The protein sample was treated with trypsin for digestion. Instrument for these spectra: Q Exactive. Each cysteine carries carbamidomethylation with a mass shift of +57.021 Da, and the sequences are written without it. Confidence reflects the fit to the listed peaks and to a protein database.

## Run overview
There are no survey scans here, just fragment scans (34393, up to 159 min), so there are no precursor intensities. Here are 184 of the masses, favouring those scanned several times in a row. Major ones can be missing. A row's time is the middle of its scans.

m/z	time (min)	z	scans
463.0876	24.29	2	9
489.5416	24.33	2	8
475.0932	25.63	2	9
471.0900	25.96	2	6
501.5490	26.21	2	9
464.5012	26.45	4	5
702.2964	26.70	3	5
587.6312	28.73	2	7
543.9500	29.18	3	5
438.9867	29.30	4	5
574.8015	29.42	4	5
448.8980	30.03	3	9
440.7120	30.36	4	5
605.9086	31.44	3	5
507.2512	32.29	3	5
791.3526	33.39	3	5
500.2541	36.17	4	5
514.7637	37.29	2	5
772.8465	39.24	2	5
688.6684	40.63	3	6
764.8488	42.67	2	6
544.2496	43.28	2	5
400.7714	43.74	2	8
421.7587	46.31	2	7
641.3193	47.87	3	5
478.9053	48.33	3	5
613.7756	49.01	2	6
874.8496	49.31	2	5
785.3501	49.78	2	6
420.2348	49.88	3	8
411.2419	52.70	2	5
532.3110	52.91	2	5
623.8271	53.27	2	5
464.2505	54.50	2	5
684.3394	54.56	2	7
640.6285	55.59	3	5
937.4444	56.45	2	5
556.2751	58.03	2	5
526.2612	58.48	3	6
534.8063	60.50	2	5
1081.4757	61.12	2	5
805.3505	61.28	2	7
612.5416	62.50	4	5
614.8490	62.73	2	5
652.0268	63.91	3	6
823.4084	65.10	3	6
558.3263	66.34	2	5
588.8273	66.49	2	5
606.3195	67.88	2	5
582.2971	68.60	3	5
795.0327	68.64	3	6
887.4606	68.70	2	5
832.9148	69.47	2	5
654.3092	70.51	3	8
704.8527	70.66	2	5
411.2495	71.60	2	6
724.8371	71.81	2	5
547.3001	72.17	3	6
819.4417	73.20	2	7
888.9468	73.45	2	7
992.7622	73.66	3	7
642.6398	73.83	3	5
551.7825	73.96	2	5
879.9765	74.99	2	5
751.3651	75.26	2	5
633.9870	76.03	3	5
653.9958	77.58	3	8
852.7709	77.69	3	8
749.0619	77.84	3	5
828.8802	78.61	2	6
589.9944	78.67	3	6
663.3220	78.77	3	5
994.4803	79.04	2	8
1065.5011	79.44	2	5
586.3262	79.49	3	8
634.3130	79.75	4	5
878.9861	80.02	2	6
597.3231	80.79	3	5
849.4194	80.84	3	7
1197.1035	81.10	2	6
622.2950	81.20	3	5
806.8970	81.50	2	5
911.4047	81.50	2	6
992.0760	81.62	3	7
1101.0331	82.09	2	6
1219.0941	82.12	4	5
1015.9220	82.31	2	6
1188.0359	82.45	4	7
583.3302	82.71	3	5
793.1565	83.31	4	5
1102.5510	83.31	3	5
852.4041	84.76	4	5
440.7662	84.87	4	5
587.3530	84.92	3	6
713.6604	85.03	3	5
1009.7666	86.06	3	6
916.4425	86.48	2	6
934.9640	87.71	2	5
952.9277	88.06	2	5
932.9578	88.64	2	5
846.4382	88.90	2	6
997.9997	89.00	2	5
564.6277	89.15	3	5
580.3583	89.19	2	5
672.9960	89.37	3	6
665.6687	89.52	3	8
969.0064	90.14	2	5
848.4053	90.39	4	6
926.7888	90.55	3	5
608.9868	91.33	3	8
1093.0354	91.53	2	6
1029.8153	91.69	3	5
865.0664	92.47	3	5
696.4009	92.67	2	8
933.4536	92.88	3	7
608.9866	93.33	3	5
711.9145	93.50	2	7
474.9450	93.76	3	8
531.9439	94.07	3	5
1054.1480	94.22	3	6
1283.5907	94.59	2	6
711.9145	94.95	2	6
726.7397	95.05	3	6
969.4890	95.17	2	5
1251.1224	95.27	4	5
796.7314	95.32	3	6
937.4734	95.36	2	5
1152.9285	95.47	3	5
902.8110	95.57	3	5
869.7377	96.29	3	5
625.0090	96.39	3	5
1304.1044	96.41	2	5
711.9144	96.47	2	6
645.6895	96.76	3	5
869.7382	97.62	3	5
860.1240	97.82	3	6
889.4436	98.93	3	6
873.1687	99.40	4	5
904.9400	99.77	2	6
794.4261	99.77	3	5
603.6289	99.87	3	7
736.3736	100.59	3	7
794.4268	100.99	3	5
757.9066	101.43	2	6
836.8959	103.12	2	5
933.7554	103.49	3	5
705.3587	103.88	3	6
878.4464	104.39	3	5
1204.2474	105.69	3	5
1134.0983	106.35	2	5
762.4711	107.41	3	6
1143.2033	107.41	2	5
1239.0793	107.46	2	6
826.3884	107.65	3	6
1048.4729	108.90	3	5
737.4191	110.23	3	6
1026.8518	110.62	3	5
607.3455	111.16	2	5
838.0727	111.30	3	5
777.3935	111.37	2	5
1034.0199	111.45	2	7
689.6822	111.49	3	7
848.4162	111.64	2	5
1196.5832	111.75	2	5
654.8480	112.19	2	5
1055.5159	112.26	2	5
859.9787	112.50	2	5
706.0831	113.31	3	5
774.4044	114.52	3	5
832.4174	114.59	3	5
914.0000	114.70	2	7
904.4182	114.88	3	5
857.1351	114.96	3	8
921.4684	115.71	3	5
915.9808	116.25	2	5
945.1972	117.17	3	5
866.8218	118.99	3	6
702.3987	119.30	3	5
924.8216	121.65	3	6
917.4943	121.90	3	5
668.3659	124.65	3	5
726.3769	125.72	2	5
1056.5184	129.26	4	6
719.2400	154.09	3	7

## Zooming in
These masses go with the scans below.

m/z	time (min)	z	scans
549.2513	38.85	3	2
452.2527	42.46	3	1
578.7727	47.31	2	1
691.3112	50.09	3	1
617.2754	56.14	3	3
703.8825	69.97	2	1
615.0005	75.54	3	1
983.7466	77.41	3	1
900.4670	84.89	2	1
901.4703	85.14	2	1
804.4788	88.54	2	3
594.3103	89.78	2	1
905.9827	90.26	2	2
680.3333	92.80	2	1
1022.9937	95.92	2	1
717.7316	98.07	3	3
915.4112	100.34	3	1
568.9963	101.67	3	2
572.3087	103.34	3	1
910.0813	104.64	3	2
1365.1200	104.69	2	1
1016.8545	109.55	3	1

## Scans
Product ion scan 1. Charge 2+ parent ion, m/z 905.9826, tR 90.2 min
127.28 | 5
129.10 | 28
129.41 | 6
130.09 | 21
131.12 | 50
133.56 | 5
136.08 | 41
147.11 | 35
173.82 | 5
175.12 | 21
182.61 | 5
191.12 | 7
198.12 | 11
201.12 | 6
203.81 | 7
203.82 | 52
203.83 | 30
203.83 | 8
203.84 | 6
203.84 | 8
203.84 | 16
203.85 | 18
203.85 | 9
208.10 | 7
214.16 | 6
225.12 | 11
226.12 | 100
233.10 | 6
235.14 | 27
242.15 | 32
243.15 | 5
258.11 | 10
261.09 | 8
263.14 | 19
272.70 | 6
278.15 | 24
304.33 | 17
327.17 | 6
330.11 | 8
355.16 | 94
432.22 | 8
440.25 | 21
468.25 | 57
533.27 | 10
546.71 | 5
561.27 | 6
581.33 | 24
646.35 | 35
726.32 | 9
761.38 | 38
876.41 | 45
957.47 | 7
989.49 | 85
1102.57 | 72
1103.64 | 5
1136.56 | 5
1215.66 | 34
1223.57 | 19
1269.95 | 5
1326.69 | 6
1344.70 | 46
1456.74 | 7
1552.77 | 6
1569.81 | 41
Fragment matches:
y1 +R: 175.12
y3 +QE: 432.22
y4 +T: 533.27
y5 +L: 646.35
y6 +D: 761.38
y7 +D: 876.41
y8 +I: 989.49
y9 +I: 1102.57
y10 +I: 1215.66
y11 +E: 1344.70
y13 +PQ: 1569.81
b2 +LQ: 242.15
y11-18: 1326.69
y13-17: 1552.77
b2-17: 225.12
a2: 214.16
int. PQE: 355.16
int. PQEI: 468.25
int. PQEII: 581.33
Peptide matches:
#1 LQPQEIIIDDLTQER | high

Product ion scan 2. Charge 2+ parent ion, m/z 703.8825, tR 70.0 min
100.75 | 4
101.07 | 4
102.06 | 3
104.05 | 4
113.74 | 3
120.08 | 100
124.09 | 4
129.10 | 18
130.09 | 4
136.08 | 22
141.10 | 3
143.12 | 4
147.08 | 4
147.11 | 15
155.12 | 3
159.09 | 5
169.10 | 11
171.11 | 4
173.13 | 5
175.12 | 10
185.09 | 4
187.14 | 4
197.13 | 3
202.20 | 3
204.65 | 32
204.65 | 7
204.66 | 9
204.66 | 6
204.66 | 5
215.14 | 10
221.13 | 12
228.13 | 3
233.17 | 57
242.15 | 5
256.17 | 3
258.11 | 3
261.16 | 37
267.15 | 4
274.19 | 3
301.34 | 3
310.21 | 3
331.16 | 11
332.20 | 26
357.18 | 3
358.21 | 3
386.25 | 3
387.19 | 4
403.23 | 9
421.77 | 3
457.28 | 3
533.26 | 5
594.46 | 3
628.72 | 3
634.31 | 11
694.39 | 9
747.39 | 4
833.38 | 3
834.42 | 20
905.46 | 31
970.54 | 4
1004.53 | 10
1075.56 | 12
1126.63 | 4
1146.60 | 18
Fragment matches:
y1 +K: 147.11
y4 +QEE: 533.26
y5 +T: 634.31
y6 +L: 747.39
y7 +S: 834.42
y8 +A: 905.46
y9 +V: 1004.53
y10 +A: 1075.56
y11 +A: 1146.60
b2 +FL: 261.16
b3 +A: 332.20
b4 +A: 403.23
y1-18: 129.10
y1-17: 130.09
y3-18: 387.19
a2: 233.17
int. AV-28: 143.12
int. AV: 171.11
int. LT-28: 187.14
int. LT-18: 197.13
int. LT: 215.14
int. AAV: 242.15
int. LAA: 256.17
int. QE: 258.11
Q immonium: 101.07
E immonium: 102.06
F immonium: 120.08
Peptide matches:
#1 FLAAVASLTQEEK | high

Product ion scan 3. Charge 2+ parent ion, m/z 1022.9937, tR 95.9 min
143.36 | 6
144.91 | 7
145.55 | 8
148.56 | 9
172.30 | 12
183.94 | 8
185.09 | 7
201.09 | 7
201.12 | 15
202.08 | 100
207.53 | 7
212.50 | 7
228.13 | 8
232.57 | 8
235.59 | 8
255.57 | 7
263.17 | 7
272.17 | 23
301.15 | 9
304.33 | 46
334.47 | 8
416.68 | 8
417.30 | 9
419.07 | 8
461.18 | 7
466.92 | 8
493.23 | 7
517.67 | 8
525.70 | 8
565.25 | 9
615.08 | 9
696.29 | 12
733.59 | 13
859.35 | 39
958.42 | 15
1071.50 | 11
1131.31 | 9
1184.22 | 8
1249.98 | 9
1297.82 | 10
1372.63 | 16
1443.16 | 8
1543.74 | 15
Fragment matches:
y5: 565.25
y6 +M: 696.29
y7 +Y: 859.35
y8 +V: 958.42
y9 +I: 1071.50
y12 +SDV: 1372.63
b2 +SN: 202.08
b3 +V: 301.15
Peptide matches:
#1 SNVTTGLSDVIVYMSSEDK | fairly high

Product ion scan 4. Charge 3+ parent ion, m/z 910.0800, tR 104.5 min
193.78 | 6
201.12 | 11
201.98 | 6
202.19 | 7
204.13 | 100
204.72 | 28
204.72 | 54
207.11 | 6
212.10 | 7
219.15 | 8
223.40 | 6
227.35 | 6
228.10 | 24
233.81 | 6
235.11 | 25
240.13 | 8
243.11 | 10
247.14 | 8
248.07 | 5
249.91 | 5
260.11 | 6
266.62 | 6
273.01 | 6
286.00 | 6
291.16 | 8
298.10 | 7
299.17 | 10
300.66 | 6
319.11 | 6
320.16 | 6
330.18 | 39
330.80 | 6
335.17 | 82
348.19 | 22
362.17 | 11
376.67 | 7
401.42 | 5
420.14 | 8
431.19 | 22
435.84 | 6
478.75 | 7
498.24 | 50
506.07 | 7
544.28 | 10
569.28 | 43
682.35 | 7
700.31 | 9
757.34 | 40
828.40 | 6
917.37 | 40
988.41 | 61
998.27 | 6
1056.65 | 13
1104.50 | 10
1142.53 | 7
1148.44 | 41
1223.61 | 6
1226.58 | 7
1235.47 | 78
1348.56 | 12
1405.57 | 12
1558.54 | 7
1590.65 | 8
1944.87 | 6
Fragment matches:
y2 +GK: 204.13
y3 +M: 335.17
y4 +Y: 498.24
y5 +A: 569.28
y6 +M: 700.31
y7 +G: 757.34
y8 +C: 917.37
y9 +A: 988.41
y10 +C: 1148.44
y11 +S: 1235.47
y12 +L: 1348.56
y13 +G: 1405.57
y15 +GQ: 1590.65
b2 +LS: 201.12
b3 +F: 348.19
b3-18: 330.18
b5-18: 544.28
int. SF-28: 207.11
int. FV-28: 219.15
int. SF: 235.11
int. GQG: 243.11
int. FV: 247.14
int. SC: 248.07
int. GMA: 260.11
int. LGQ: 299.17
int. SCA: 319.11
int. FAT: 320.16
int. FVD: 362.17
int. ACGM: 420.14
Peptide matches:
#1 LSFVDFATGSLGQGLSCACGMAYMGK | high

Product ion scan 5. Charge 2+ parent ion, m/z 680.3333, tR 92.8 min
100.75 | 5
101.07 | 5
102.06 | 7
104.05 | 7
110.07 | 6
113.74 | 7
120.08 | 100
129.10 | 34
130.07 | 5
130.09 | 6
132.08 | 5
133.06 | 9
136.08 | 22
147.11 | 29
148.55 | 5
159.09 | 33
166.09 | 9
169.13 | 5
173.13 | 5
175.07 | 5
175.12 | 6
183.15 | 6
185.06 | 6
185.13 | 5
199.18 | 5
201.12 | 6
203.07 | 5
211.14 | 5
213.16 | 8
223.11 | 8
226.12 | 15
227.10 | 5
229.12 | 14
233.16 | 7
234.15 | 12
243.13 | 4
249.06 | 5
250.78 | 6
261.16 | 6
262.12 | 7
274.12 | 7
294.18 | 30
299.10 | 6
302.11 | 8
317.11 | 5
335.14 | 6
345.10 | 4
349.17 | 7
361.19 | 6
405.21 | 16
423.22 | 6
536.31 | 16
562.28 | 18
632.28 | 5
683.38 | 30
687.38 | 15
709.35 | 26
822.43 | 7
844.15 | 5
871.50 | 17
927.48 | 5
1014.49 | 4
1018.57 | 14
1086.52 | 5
Fragment matches:
y1 +K: 147.11
y2 +F: 294.18
y3 +E: 423.22
y4 +L: 536.31
y5 +F: 683.38
b2 +DS: 203.07
b3 +N: 317.11
y1-18: 129.10
y1-17: 130.09
y3-18: 405.21
b2-18: 185.06
b3-18: 299.10
a2: 175.07
int. FNV: 361.19
E immonium: 102.06
F immonium: 120.08
Peptide matches:
#1 DSNFNVFLEFK | high
Likely also present: EGAMSRPFGVALLFGGVDSK, charge 3, m/z 680.02; its peaks: y2 234.15, y3 349.17, y6 562.28, b6 632.28, y7 709.35, y8 822.43

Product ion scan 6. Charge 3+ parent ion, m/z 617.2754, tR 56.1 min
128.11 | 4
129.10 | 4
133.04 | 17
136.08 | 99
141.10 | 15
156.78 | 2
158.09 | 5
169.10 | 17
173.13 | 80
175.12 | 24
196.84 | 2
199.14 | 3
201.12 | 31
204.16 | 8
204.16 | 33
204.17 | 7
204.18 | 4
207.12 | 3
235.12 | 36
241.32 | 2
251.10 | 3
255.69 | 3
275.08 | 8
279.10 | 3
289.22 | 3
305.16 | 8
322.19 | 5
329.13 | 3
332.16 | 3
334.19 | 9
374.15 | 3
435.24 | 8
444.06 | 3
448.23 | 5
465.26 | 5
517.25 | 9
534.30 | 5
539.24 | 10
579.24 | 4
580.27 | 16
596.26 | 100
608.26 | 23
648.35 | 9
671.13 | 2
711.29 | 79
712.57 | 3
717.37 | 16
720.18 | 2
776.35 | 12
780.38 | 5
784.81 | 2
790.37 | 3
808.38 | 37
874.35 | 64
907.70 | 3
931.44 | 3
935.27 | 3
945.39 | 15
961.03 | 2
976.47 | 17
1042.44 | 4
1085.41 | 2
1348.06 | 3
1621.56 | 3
Fragment matches: no assignments
Peptide matches: unidentified

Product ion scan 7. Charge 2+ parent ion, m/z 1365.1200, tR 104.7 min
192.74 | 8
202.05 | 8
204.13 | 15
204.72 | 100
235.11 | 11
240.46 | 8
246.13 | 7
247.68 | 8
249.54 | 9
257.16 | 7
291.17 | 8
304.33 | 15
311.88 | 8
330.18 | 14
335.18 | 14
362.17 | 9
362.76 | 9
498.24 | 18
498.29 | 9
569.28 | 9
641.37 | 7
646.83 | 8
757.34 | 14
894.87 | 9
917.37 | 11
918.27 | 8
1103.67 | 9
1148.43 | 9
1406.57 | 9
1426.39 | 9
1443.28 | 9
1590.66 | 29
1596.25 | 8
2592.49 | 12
Fragment matches:
y2 +GK: 204.13
y3 +M: 335.18
y4 +Y: 498.24
y5 +A: 569.28
y7 +GM: 757.34
y8 +C: 917.37
y10 +CA: 1148.43
y15: 1590.66
b3-18: 330.18
int. FVD: 362.17
Peptide matches:
#1 LSFVDFATGSLGQGLSCACGMAYMGK isolated at M+1 | fairly high

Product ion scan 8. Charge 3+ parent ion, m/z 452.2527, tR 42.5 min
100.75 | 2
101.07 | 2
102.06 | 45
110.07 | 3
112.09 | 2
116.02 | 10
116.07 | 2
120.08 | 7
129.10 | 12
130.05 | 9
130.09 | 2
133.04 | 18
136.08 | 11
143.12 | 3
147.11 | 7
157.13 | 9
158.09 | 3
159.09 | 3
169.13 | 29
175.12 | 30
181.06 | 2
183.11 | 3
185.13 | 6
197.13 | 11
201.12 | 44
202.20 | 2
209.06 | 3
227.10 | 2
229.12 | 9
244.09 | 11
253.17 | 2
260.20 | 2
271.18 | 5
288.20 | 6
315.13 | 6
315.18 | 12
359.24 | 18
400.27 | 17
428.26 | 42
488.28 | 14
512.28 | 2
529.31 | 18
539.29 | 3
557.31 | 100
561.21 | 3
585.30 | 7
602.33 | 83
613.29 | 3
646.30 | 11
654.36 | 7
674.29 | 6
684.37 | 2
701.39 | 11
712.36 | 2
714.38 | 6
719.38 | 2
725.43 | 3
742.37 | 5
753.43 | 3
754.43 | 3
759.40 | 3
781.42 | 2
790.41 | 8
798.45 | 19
Fragment matches:
y1 +R: 175.12
y2 +I: 288.20
y3 +A: 359.24
y4 +E: 488.28
y5 +N: 602.33
y6 +V: 701.39
y7 +P: 798.45
b3 +RGT: 315.18
b3^2+: 158.09
b4 +I: 428.26
b5 +E: 557.31
b6 +P: 654.36
b7 +V: 753.43
y2-17: 271.18
y5-17: 585.30
y6-17: 684.37
y7-17: 781.42
b5-18: 539.29
a4: 400.27
a5: 529.31
a7: 725.43
int. AI-28: 157.13
int. PV-28: 169.13
int. AI: 185.13
int. PV: 197.13
int. EP: 227.10
int. NE: 244.09
int. NEA: 315.13
E immonium: 102.06
R-17 immonium: 112.09
Peptide matches:
#1 RGTIEPVNEAIR | high

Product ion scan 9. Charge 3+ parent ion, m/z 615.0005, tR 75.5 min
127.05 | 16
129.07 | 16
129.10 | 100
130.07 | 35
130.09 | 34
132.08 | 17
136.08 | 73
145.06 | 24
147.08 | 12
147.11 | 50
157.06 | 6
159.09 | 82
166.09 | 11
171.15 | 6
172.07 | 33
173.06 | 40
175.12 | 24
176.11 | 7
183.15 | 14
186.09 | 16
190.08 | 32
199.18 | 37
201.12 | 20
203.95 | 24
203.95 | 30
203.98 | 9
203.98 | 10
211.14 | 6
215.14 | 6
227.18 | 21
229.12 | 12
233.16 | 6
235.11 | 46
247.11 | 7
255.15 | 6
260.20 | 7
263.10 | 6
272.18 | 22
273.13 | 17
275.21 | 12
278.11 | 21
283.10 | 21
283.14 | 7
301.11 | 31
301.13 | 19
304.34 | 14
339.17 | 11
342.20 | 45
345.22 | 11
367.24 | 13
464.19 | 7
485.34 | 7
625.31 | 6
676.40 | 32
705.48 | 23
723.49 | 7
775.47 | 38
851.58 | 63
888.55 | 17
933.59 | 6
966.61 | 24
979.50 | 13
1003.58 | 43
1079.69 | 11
Fragment matches:
y1 +K: 147.11
y2 +K: 275.21
y4 +PI: 485.34
y7 +PLR: 851.58
y8 +D: 966.61
y9 +L: 1079.69
b2 +DG: 173.06
b3 +Q: 301.11
y1-18: 129.10
y1-17: 130.09
b3-18: 283.10
a2: 145.06
int. PLR: 367.24
int. YNW: 464.19
int. PLRPIK: 705.48
Y immonium: 136.08
W immonium: 159.09
Peptide matches:
#1 DGQYNWLDPLRPIKK | high

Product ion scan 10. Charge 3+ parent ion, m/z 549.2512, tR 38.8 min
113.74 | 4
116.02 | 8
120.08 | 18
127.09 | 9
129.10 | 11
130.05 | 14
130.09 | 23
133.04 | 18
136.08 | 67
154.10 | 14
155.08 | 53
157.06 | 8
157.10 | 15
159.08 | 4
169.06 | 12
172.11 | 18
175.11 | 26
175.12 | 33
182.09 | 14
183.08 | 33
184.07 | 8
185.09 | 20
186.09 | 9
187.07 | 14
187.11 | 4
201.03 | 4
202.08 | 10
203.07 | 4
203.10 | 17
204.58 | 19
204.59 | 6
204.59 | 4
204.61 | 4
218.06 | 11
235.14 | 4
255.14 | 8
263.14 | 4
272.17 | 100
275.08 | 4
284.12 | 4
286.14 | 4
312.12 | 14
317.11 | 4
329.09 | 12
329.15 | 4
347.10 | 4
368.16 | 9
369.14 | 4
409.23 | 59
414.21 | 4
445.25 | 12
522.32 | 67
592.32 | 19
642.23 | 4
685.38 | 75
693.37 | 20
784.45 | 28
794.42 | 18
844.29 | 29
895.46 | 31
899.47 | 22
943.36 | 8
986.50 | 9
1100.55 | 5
Fragment matches:
y1 +R: 175.12
y2 +P: 272.17
y3 +H: 409.23
y4 +L: 522.32
y5 +Y: 685.38
y6 +V: 784.45
y7 +D: 899.47
y8 +S: 986.50
y9 +N: 1100.55
b3 +QAE: 329.15
y2-17: 255.14
b2-18: 182.09
b2-17: 183.08
b3-17: 312.12
b4-18: 368.16
b4-17: 369.14
b6-18: 642.23
b8-18: 844.29
b9-18: 943.36
a2: 172.11
int. EG-28: 159.08
int. EG-18: 169.06
int. NS-18: 184.07
int. EG: 187.07
int. NS: 202.08
int. SD: 203.07
int. GC: 218.06
int. VY-28: 235.14
int. VY: 263.14
int. CN: 275.08
int. NSD: 317.11
int. EGC-18: 329.09
int. EGC: 347.10
int. YLH: 414.21
C(cam) immonium: 133.04
Y immonium: 136.08
Peptide matches:
#1 QAEGCNSDVYLHPR | high

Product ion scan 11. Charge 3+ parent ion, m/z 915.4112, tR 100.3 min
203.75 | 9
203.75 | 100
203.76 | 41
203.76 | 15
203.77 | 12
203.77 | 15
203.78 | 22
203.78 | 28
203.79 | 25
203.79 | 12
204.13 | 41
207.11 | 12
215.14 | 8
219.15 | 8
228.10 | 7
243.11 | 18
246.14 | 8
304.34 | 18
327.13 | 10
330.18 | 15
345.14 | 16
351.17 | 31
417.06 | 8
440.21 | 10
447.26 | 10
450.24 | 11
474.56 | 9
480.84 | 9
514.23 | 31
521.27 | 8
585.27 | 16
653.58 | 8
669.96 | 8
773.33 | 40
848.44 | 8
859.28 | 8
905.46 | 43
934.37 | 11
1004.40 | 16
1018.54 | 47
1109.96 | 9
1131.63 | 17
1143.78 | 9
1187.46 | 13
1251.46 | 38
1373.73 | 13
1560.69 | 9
Against scan 4, this peptide measures about 15.99 Da heavier. Shared peaks include scan 4's y2. Shifted by that mass: that scan's y3 to 351.17, y4 to 514.23, y5 to 585.27, y7 to 773.33, y9 to 1004.40.
Fragment matches:
y2 +GK: 204.13
y3 +M(ox): 351.17
y4 +Y: 514.23
y5 +A: 585.27
y7 +GM: 773.33
y9 +AC: 1004.40
y11 +SC: 1251.46
b4: 447.26
y4-64: 450.24
y5-64: 521.27
y11-64: 1187.46
b3-18: 330.18
int. GQG: 243.11
Peptide matches:
#1 LSFVDFATGSLGQGLSCACGMAYM(ox)GK | fairly high

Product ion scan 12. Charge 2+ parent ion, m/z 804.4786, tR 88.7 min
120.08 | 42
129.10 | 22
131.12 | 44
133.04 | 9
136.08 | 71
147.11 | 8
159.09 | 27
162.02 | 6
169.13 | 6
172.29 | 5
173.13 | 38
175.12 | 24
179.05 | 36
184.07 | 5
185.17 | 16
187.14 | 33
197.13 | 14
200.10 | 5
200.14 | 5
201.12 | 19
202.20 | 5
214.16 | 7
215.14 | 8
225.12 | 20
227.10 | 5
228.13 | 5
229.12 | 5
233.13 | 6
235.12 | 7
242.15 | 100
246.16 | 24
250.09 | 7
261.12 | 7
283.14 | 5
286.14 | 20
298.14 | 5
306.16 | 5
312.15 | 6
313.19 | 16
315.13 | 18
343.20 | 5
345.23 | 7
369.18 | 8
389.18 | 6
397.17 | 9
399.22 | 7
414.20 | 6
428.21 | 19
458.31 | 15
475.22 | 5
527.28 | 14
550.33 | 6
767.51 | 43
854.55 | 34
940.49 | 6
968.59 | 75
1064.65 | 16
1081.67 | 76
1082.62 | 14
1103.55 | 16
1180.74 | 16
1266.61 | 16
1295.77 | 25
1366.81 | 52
Fragment matches:
y1 +R: 175.12
y2 +A: 246.16
y3 +V: 345.23
y4 +I: 458.31
y7 +PLV: 767.51
y8 +S: 854.55
y9 +N: 968.59
y10 +L: 1081.67
y11 +V: 1180.74
y12 +D: 1295.77
y13 +A: 1366.81
b2 +LQ: 242.15
b3 +A: 313.19
b4 +D: 428.21
b5 +V: 527.28
y10-17: 1064.65
b2-17: 225.12
a2: 214.16
int. QA: 200.10
int. LN-28: 200.14
int. LN: 228.13
int. ADV: 286.14
int. QAD: 315.13
int. ADVL: 399.22
int. QADV: 414.20
Peptide matches:
#1 LQADVLNSPLVIVAR | medium
#2 LQADVLNSPLVLVAR | very low

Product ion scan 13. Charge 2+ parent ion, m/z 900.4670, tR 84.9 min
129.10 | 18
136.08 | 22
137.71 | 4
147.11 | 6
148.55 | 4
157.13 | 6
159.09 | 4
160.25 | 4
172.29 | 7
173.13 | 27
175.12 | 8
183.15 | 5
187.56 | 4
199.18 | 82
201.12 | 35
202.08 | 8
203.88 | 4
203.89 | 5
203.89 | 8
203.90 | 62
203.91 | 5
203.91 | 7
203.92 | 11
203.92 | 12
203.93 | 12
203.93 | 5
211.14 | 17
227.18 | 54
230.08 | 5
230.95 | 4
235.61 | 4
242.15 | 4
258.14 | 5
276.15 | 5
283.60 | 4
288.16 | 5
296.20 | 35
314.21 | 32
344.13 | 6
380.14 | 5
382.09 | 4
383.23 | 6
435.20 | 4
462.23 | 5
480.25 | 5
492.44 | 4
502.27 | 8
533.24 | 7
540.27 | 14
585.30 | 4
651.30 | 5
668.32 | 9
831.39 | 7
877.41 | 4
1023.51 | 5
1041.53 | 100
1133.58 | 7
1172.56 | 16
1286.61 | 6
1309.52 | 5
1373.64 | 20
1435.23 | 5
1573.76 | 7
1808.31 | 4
Fragment matches:
y1 +K: 147.11
y2 +E: 276.15
y4 +TY: 540.27
y5 +Q: 668.32
y6 +Y: 831.39
y8 +PL: 1041.53
y9 +M: 1172.56
y10 +N: 1286.61
y11 +S: 1373.64
y13 +SL: 1573.76
b2 +LI: 227.18
b3 +S: 314.21
y1-18: 129.10
y2-18: 258.14
y5-17: 651.30
y8-18: 1023.51
b3-18: 296.20
a2: 199.18
int. IS-28: 173.13
int. PL-28: 183.15
int. IS: 201.12
int. SN: 202.08
int. PL: 211.14
int. SLS: 288.16
int. PLYQ: 502.27
Y immonium: 136.08
Peptide matches:
#1 LISLSNMPLYQTYEK | high

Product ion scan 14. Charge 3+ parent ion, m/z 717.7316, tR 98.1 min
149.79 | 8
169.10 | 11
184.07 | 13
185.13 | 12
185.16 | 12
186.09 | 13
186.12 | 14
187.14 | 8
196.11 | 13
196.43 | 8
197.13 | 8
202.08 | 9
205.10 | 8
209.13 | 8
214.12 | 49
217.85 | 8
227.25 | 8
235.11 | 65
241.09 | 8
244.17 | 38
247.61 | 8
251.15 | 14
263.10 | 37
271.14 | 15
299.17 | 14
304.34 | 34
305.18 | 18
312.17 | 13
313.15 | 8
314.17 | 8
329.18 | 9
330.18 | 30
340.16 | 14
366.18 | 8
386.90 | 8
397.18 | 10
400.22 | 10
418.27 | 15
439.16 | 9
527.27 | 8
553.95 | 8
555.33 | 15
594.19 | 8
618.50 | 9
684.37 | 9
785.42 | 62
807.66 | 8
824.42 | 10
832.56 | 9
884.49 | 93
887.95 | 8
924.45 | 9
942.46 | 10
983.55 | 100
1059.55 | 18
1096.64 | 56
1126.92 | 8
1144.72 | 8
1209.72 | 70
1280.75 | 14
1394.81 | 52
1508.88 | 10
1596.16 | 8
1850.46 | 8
Fragment matches:
y3 +SAK: 305.18
y4 +L: 418.27
y5 +H: 555.33
y6 +E: 684.37
y7 +T: 785.42
y8 +V: 884.49
y9 +V: 983.55
y10 +L: 1096.64
y11 +L: 1209.72
y12 +A: 1280.75
y13 +N: 1394.81
b3 +GGV: 214.12
b4 +G: 271.14
b12: 942.46
b3-18: 196.11
b5-18: 340.16
b6-18: 397.18
b12-18: 924.45
a3: 186.12
int. GSG-18: 184.07
int. AL: 185.13
int. NA: 186.09
int. GSG: 202.08
int. HL: 251.15
int. LNA: 299.17
int. TLN: 329.18
int. ATLN: 400.22
Peptide matches:
#1 GGVGSGGATLNALLVVTEHLSAK | high

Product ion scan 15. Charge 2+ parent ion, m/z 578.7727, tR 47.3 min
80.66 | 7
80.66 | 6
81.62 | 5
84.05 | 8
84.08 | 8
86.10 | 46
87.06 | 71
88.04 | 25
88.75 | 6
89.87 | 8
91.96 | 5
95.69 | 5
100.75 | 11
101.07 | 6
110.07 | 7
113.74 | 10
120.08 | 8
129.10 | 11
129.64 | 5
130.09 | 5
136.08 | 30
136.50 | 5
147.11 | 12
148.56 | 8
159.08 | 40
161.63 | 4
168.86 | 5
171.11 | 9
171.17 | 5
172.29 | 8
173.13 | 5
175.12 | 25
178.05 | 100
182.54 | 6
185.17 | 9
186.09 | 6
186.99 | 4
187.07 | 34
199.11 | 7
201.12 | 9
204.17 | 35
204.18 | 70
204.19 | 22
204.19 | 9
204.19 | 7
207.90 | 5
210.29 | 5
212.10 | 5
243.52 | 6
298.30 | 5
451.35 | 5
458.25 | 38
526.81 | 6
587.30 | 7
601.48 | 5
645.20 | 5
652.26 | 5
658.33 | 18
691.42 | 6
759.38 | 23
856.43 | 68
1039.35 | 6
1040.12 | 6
Fragment matches:
y1 +R: 175.12
y3 +PW: 458.25
y4 +E: 587.30
y5 +A: 658.33
y6 +T: 759.38
y7 +P: 856.43
b2 +DA: 187.07
a1: 88.04
a2: 159.08
E-18 immonium: 84.05
N immonium: 87.06
Peptide matches:
#1 DANPTAEPWR | high

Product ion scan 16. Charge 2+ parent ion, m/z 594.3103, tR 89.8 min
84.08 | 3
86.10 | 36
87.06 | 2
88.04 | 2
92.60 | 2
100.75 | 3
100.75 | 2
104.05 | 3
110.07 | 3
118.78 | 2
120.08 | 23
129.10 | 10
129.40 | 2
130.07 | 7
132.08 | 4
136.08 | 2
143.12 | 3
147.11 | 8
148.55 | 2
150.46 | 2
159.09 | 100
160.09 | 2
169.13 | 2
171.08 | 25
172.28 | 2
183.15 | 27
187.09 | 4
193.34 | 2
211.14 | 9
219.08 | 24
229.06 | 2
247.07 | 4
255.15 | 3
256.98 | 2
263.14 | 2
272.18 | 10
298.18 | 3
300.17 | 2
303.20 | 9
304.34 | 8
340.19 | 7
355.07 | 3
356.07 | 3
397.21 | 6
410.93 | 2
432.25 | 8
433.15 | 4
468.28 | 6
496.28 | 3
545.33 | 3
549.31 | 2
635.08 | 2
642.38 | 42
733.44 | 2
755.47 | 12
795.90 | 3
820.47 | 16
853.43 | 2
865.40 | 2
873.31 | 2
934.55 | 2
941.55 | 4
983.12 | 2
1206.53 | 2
Fragment matches:
y1 +K: 147.11
y3 +GV: 303.20
y4 +E: 432.25
y5 +L: 545.33
y6 +P: 642.38
y7 +L: 755.47
y8 +W: 941.55
b2 +DM: 247.07
b3 +W: 433.15
y1-18: 129.10
b2-18: 229.06
a1: 88.04
a2: 219.08
int. LP-28: 183.15
int. LP: 211.14
int. WL-28: 272.18
int. WL: 300.17
int. PLE: 340.19
int. PLEG: 397.21
int. PLEGV: 496.28
K-17 immonium: 84.08
L/I immonium: 86.10
M immonium: 104.05
W immonium: 159.09
Peptide matches:
#1 DMWLPLEGVK | high

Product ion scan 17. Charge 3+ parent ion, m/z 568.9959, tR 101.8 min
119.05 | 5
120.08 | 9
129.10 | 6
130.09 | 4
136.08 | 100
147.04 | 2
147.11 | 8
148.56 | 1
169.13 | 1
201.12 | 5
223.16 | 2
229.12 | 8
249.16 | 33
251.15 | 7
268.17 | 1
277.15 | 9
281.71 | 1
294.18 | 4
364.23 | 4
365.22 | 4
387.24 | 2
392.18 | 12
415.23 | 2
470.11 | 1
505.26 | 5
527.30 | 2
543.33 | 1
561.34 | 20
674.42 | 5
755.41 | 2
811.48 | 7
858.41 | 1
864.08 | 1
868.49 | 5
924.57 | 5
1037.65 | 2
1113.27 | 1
Fragment matches:
y1 +K: 147.11
y2 +F: 294.18
y3 +A: 365.22
y5 +PV: 561.34
y6 +I: 674.42
y7 +H: 811.48
y8 +I: 924.57
y9 +L: 1037.65
b2 +YL: 277.15
b3 +D: 392.18
b4 +L: 505.26
y1-18: 129.10
y1-17: 130.09
a2: 249.16
int. LD-28: 201.12
int. IH-28: 223.16
int. LD: 229.12
int. IH: 251.15
int. PVA: 268.17
int. LIH: 364.23
int. PVAF: 415.23
int. YLIH: 527.30
F immonium: 120.08
Y immonium: 136.08
Peptide matches:
#1 YLDLYLIHIPVAFK | high

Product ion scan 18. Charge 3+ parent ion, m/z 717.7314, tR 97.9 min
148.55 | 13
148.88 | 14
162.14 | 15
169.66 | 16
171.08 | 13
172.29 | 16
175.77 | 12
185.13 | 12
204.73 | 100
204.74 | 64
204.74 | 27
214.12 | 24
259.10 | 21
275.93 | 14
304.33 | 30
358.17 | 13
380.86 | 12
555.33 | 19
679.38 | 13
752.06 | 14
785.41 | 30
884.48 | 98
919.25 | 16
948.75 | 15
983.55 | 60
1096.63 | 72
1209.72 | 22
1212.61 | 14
Same precursor as scan 14 and at about the same time. The peaks in common include that scan's b3, y5, y7, y8, y9, y10 and y11.
Fragment matches:
y5: 555.33
y7 +TE: 785.41
y8 +V: 884.48
y9 +V: 983.55
y10 +L: 1096.63
y11 +L: 1209.72
b3 +GGV: 214.12
b5 +GS: 358.17
int. AL: 185.13
int. GSGG: 259.10
Peptide matches:
#1 GGVGSGGATLNALLVVTEHLSAK | fairly high

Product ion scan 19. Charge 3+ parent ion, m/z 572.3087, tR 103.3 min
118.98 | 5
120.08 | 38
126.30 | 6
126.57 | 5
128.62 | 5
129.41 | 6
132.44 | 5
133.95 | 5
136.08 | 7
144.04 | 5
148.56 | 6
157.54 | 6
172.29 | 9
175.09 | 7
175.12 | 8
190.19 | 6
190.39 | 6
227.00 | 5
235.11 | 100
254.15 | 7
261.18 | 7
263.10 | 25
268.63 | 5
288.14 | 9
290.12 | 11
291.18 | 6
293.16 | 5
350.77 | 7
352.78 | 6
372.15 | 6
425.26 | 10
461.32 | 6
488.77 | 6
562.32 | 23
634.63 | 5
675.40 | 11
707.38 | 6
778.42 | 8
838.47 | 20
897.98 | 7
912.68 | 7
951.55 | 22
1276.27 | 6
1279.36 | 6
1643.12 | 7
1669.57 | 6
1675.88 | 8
Fragment matches:
y1 +R: 175.12
y3 +HL: 425.26
y4 +H: 562.32
y5 +L: 675.40
y6 +Y: 838.47
y7 +L: 951.55
b2 +DF: 263.10
a2: 235.11
int. GMV: 288.14
int. TGM: 290.12
F immonium: 120.08
Y immonium: 136.08
Peptide matches:
#1 DFLTGMVLYLHHLR | high

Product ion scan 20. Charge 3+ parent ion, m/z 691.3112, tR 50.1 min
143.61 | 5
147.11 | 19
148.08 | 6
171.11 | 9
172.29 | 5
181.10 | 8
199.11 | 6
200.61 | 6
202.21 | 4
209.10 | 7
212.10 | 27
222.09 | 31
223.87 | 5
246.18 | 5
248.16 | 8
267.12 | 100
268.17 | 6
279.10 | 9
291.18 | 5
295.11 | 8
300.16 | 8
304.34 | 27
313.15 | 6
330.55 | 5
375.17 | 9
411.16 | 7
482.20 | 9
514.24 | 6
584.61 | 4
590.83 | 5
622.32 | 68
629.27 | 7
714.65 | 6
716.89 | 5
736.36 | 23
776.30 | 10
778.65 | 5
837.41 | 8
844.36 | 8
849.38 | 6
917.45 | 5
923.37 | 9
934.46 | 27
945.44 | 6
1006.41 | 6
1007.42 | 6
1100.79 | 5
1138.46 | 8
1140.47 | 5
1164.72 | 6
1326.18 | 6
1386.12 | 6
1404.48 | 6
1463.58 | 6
Fragment matches:
y1 +K: 147.11
y2 +T: 248.16
y5 +PNY: 622.32
y6 +N: 736.36
y7 +T: 837.41
y8 +P: 934.46
b2 +MY: 295.11
b7: 776.30
b8 +F: 923.37
b10 +TN: 1138.46
b9-18: 1006.41
a2: 267.12
int. PT-28: 171.11
int. PT-18: 181.10
int. PT: 199.11
int. HA: 209.10
int. NP: 212.10
int. YD: 279.10
int. TNP: 313.15
int. PNY: 375.17
int. DTGH: 411.16
b9-18 isotope: 1007.42
Peptide matches:
#1 MYDTGHAFTNPTNPNYTK | high

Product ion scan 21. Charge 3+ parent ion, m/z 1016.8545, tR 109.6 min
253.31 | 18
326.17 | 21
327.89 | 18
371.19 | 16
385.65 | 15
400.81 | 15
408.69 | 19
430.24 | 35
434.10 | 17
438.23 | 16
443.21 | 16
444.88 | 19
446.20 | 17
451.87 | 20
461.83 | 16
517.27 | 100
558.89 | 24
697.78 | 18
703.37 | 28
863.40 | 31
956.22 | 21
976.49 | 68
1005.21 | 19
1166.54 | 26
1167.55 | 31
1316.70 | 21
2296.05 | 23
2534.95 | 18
Fragment matches:
y4: 430.24
y5 +S: 517.27
y7 +SV: 703.37
y8 +C: 863.40
y9 +L: 976.49
y12 +NLL: 1316.70
b10: 1166.54
int. PVE: 326.17
int. ELQ: 371.19
b10 isotope: 1167.55
Peptide matches:
#1 SFSDIREPSFPVELQNLLLCSVSPTGR | fairly high

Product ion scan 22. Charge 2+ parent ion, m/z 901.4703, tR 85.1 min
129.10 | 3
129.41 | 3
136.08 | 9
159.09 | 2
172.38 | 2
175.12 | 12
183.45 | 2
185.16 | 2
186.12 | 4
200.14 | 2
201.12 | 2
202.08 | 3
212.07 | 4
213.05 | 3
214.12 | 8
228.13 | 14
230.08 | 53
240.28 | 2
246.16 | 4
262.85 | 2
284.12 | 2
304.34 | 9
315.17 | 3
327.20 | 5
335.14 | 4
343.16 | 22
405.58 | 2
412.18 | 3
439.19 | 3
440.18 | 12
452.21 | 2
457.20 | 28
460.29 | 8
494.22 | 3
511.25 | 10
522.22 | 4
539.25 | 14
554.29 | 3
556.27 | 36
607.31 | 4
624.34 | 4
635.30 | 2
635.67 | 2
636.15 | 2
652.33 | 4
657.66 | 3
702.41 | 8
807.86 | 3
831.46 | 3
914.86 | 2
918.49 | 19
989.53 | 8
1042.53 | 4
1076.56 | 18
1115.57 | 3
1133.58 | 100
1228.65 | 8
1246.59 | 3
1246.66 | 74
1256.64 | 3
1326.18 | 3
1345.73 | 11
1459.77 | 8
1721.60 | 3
Fragment matches:
y1 +R: 175.12
y2 +A: 246.16
y4 +TL: 460.29
y6 +IE: 702.41
y7 +E: 831.46
y8 +S: 918.49
y9 +A: 989.53
y10 +S: 1076.56
y11 +G: 1133.58
y12 +I: 1246.66
y13 +V: 1345.73
y14 +N: 1459.77
b2 +DN: 230.08
b3 +L: 343.16
b4 +N: 457.20
b5 +V: 556.27
y11-18: 1115.57
y12-18: 1228.65
b2-18: 212.07
b2-17: 213.05
b4-18: 439.19
b4-17: 440.18
b5-17: 539.25
b6-17: 652.33
a2: 202.08
a3: 315.17
int. NV-28: 186.12
int. NL-28: 200.14
int. NV: 214.12
int. NL: 228.13
int. LNV: 327.20
Peptide matches:
#1 DNLNVIGSASEIETLAR | high

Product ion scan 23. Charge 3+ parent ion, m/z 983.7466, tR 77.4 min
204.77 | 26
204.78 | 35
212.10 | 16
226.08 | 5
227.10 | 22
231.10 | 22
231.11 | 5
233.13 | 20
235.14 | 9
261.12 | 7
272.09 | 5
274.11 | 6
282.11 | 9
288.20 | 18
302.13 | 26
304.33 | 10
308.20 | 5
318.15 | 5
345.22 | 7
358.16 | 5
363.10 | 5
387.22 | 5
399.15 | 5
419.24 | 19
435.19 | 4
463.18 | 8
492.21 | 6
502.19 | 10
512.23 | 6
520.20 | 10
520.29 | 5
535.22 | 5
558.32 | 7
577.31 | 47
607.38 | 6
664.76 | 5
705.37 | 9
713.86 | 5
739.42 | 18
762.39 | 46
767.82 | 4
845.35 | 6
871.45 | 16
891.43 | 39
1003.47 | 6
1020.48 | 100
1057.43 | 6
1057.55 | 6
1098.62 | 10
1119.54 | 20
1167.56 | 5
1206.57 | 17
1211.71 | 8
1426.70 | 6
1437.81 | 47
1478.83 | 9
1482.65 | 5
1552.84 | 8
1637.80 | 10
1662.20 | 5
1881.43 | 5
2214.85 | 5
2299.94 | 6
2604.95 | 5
Fragment matches:
y2 +IR: 288.20
y3 +M: 419.24
y4 +T: 520.29
y5 +G: 577.31
y6 +Q: 705.37
y7 +G: 762.39
y8 +E: 891.43
y9 +E: 1020.48
y10 +V: 1119.54
y11 +S: 1206.57
b3 +CDS: 363.10
int. PYG: 318.15
int. VEE: 358.16
int. DSPY: 463.18
Peptide matches:
#1 CDSPYGPWTEWSDCSVEEGQGTMIR isolated at M+2 | fairly high

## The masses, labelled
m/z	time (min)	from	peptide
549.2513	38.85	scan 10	QAEGCNSDVYLHPR
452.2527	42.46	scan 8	RGTIEPVNEAIR
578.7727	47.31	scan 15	DANPTAEPWR
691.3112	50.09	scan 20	MYDTGHAFTNPTNPNYTK
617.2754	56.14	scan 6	unknown
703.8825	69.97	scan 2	FLAAVASLTQEEK
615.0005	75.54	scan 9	DGQYNWLDPLRPIKK
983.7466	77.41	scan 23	CDSPYGPWTEWSDCSVEEGQGTMIR isolated at M+2
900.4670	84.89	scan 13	LISLSNMPLYQTYEK
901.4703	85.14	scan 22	DNLNVIGSASEIETLAR
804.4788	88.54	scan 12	LQADVLNSPLVIVAR (I or L uncertain)
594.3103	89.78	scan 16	DMWLPLEGVK
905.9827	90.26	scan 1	LQPQEIIIDDLTQER
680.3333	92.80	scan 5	DSNFNVFLEFK
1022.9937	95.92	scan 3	SNVTTGLSDVIVYMSSEDK
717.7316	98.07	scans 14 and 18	GGVGSGGATLNALLVVTEHLSAK
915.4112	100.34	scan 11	LSFVDFATGSLGQGLSCACGMAYM(ox)GK
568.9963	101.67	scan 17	YLDLYLIHIPVAFK
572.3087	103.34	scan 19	DFLTGMVLYLHHLR
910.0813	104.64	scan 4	LSFVDFATGSLGQGLSCACGMAYMGK
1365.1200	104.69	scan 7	LSFVDFATGSLGQGLSCACGMAYMGK isolated at M+1
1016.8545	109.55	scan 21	SFSDIREPSFPVELQNLLLCSVSPTGR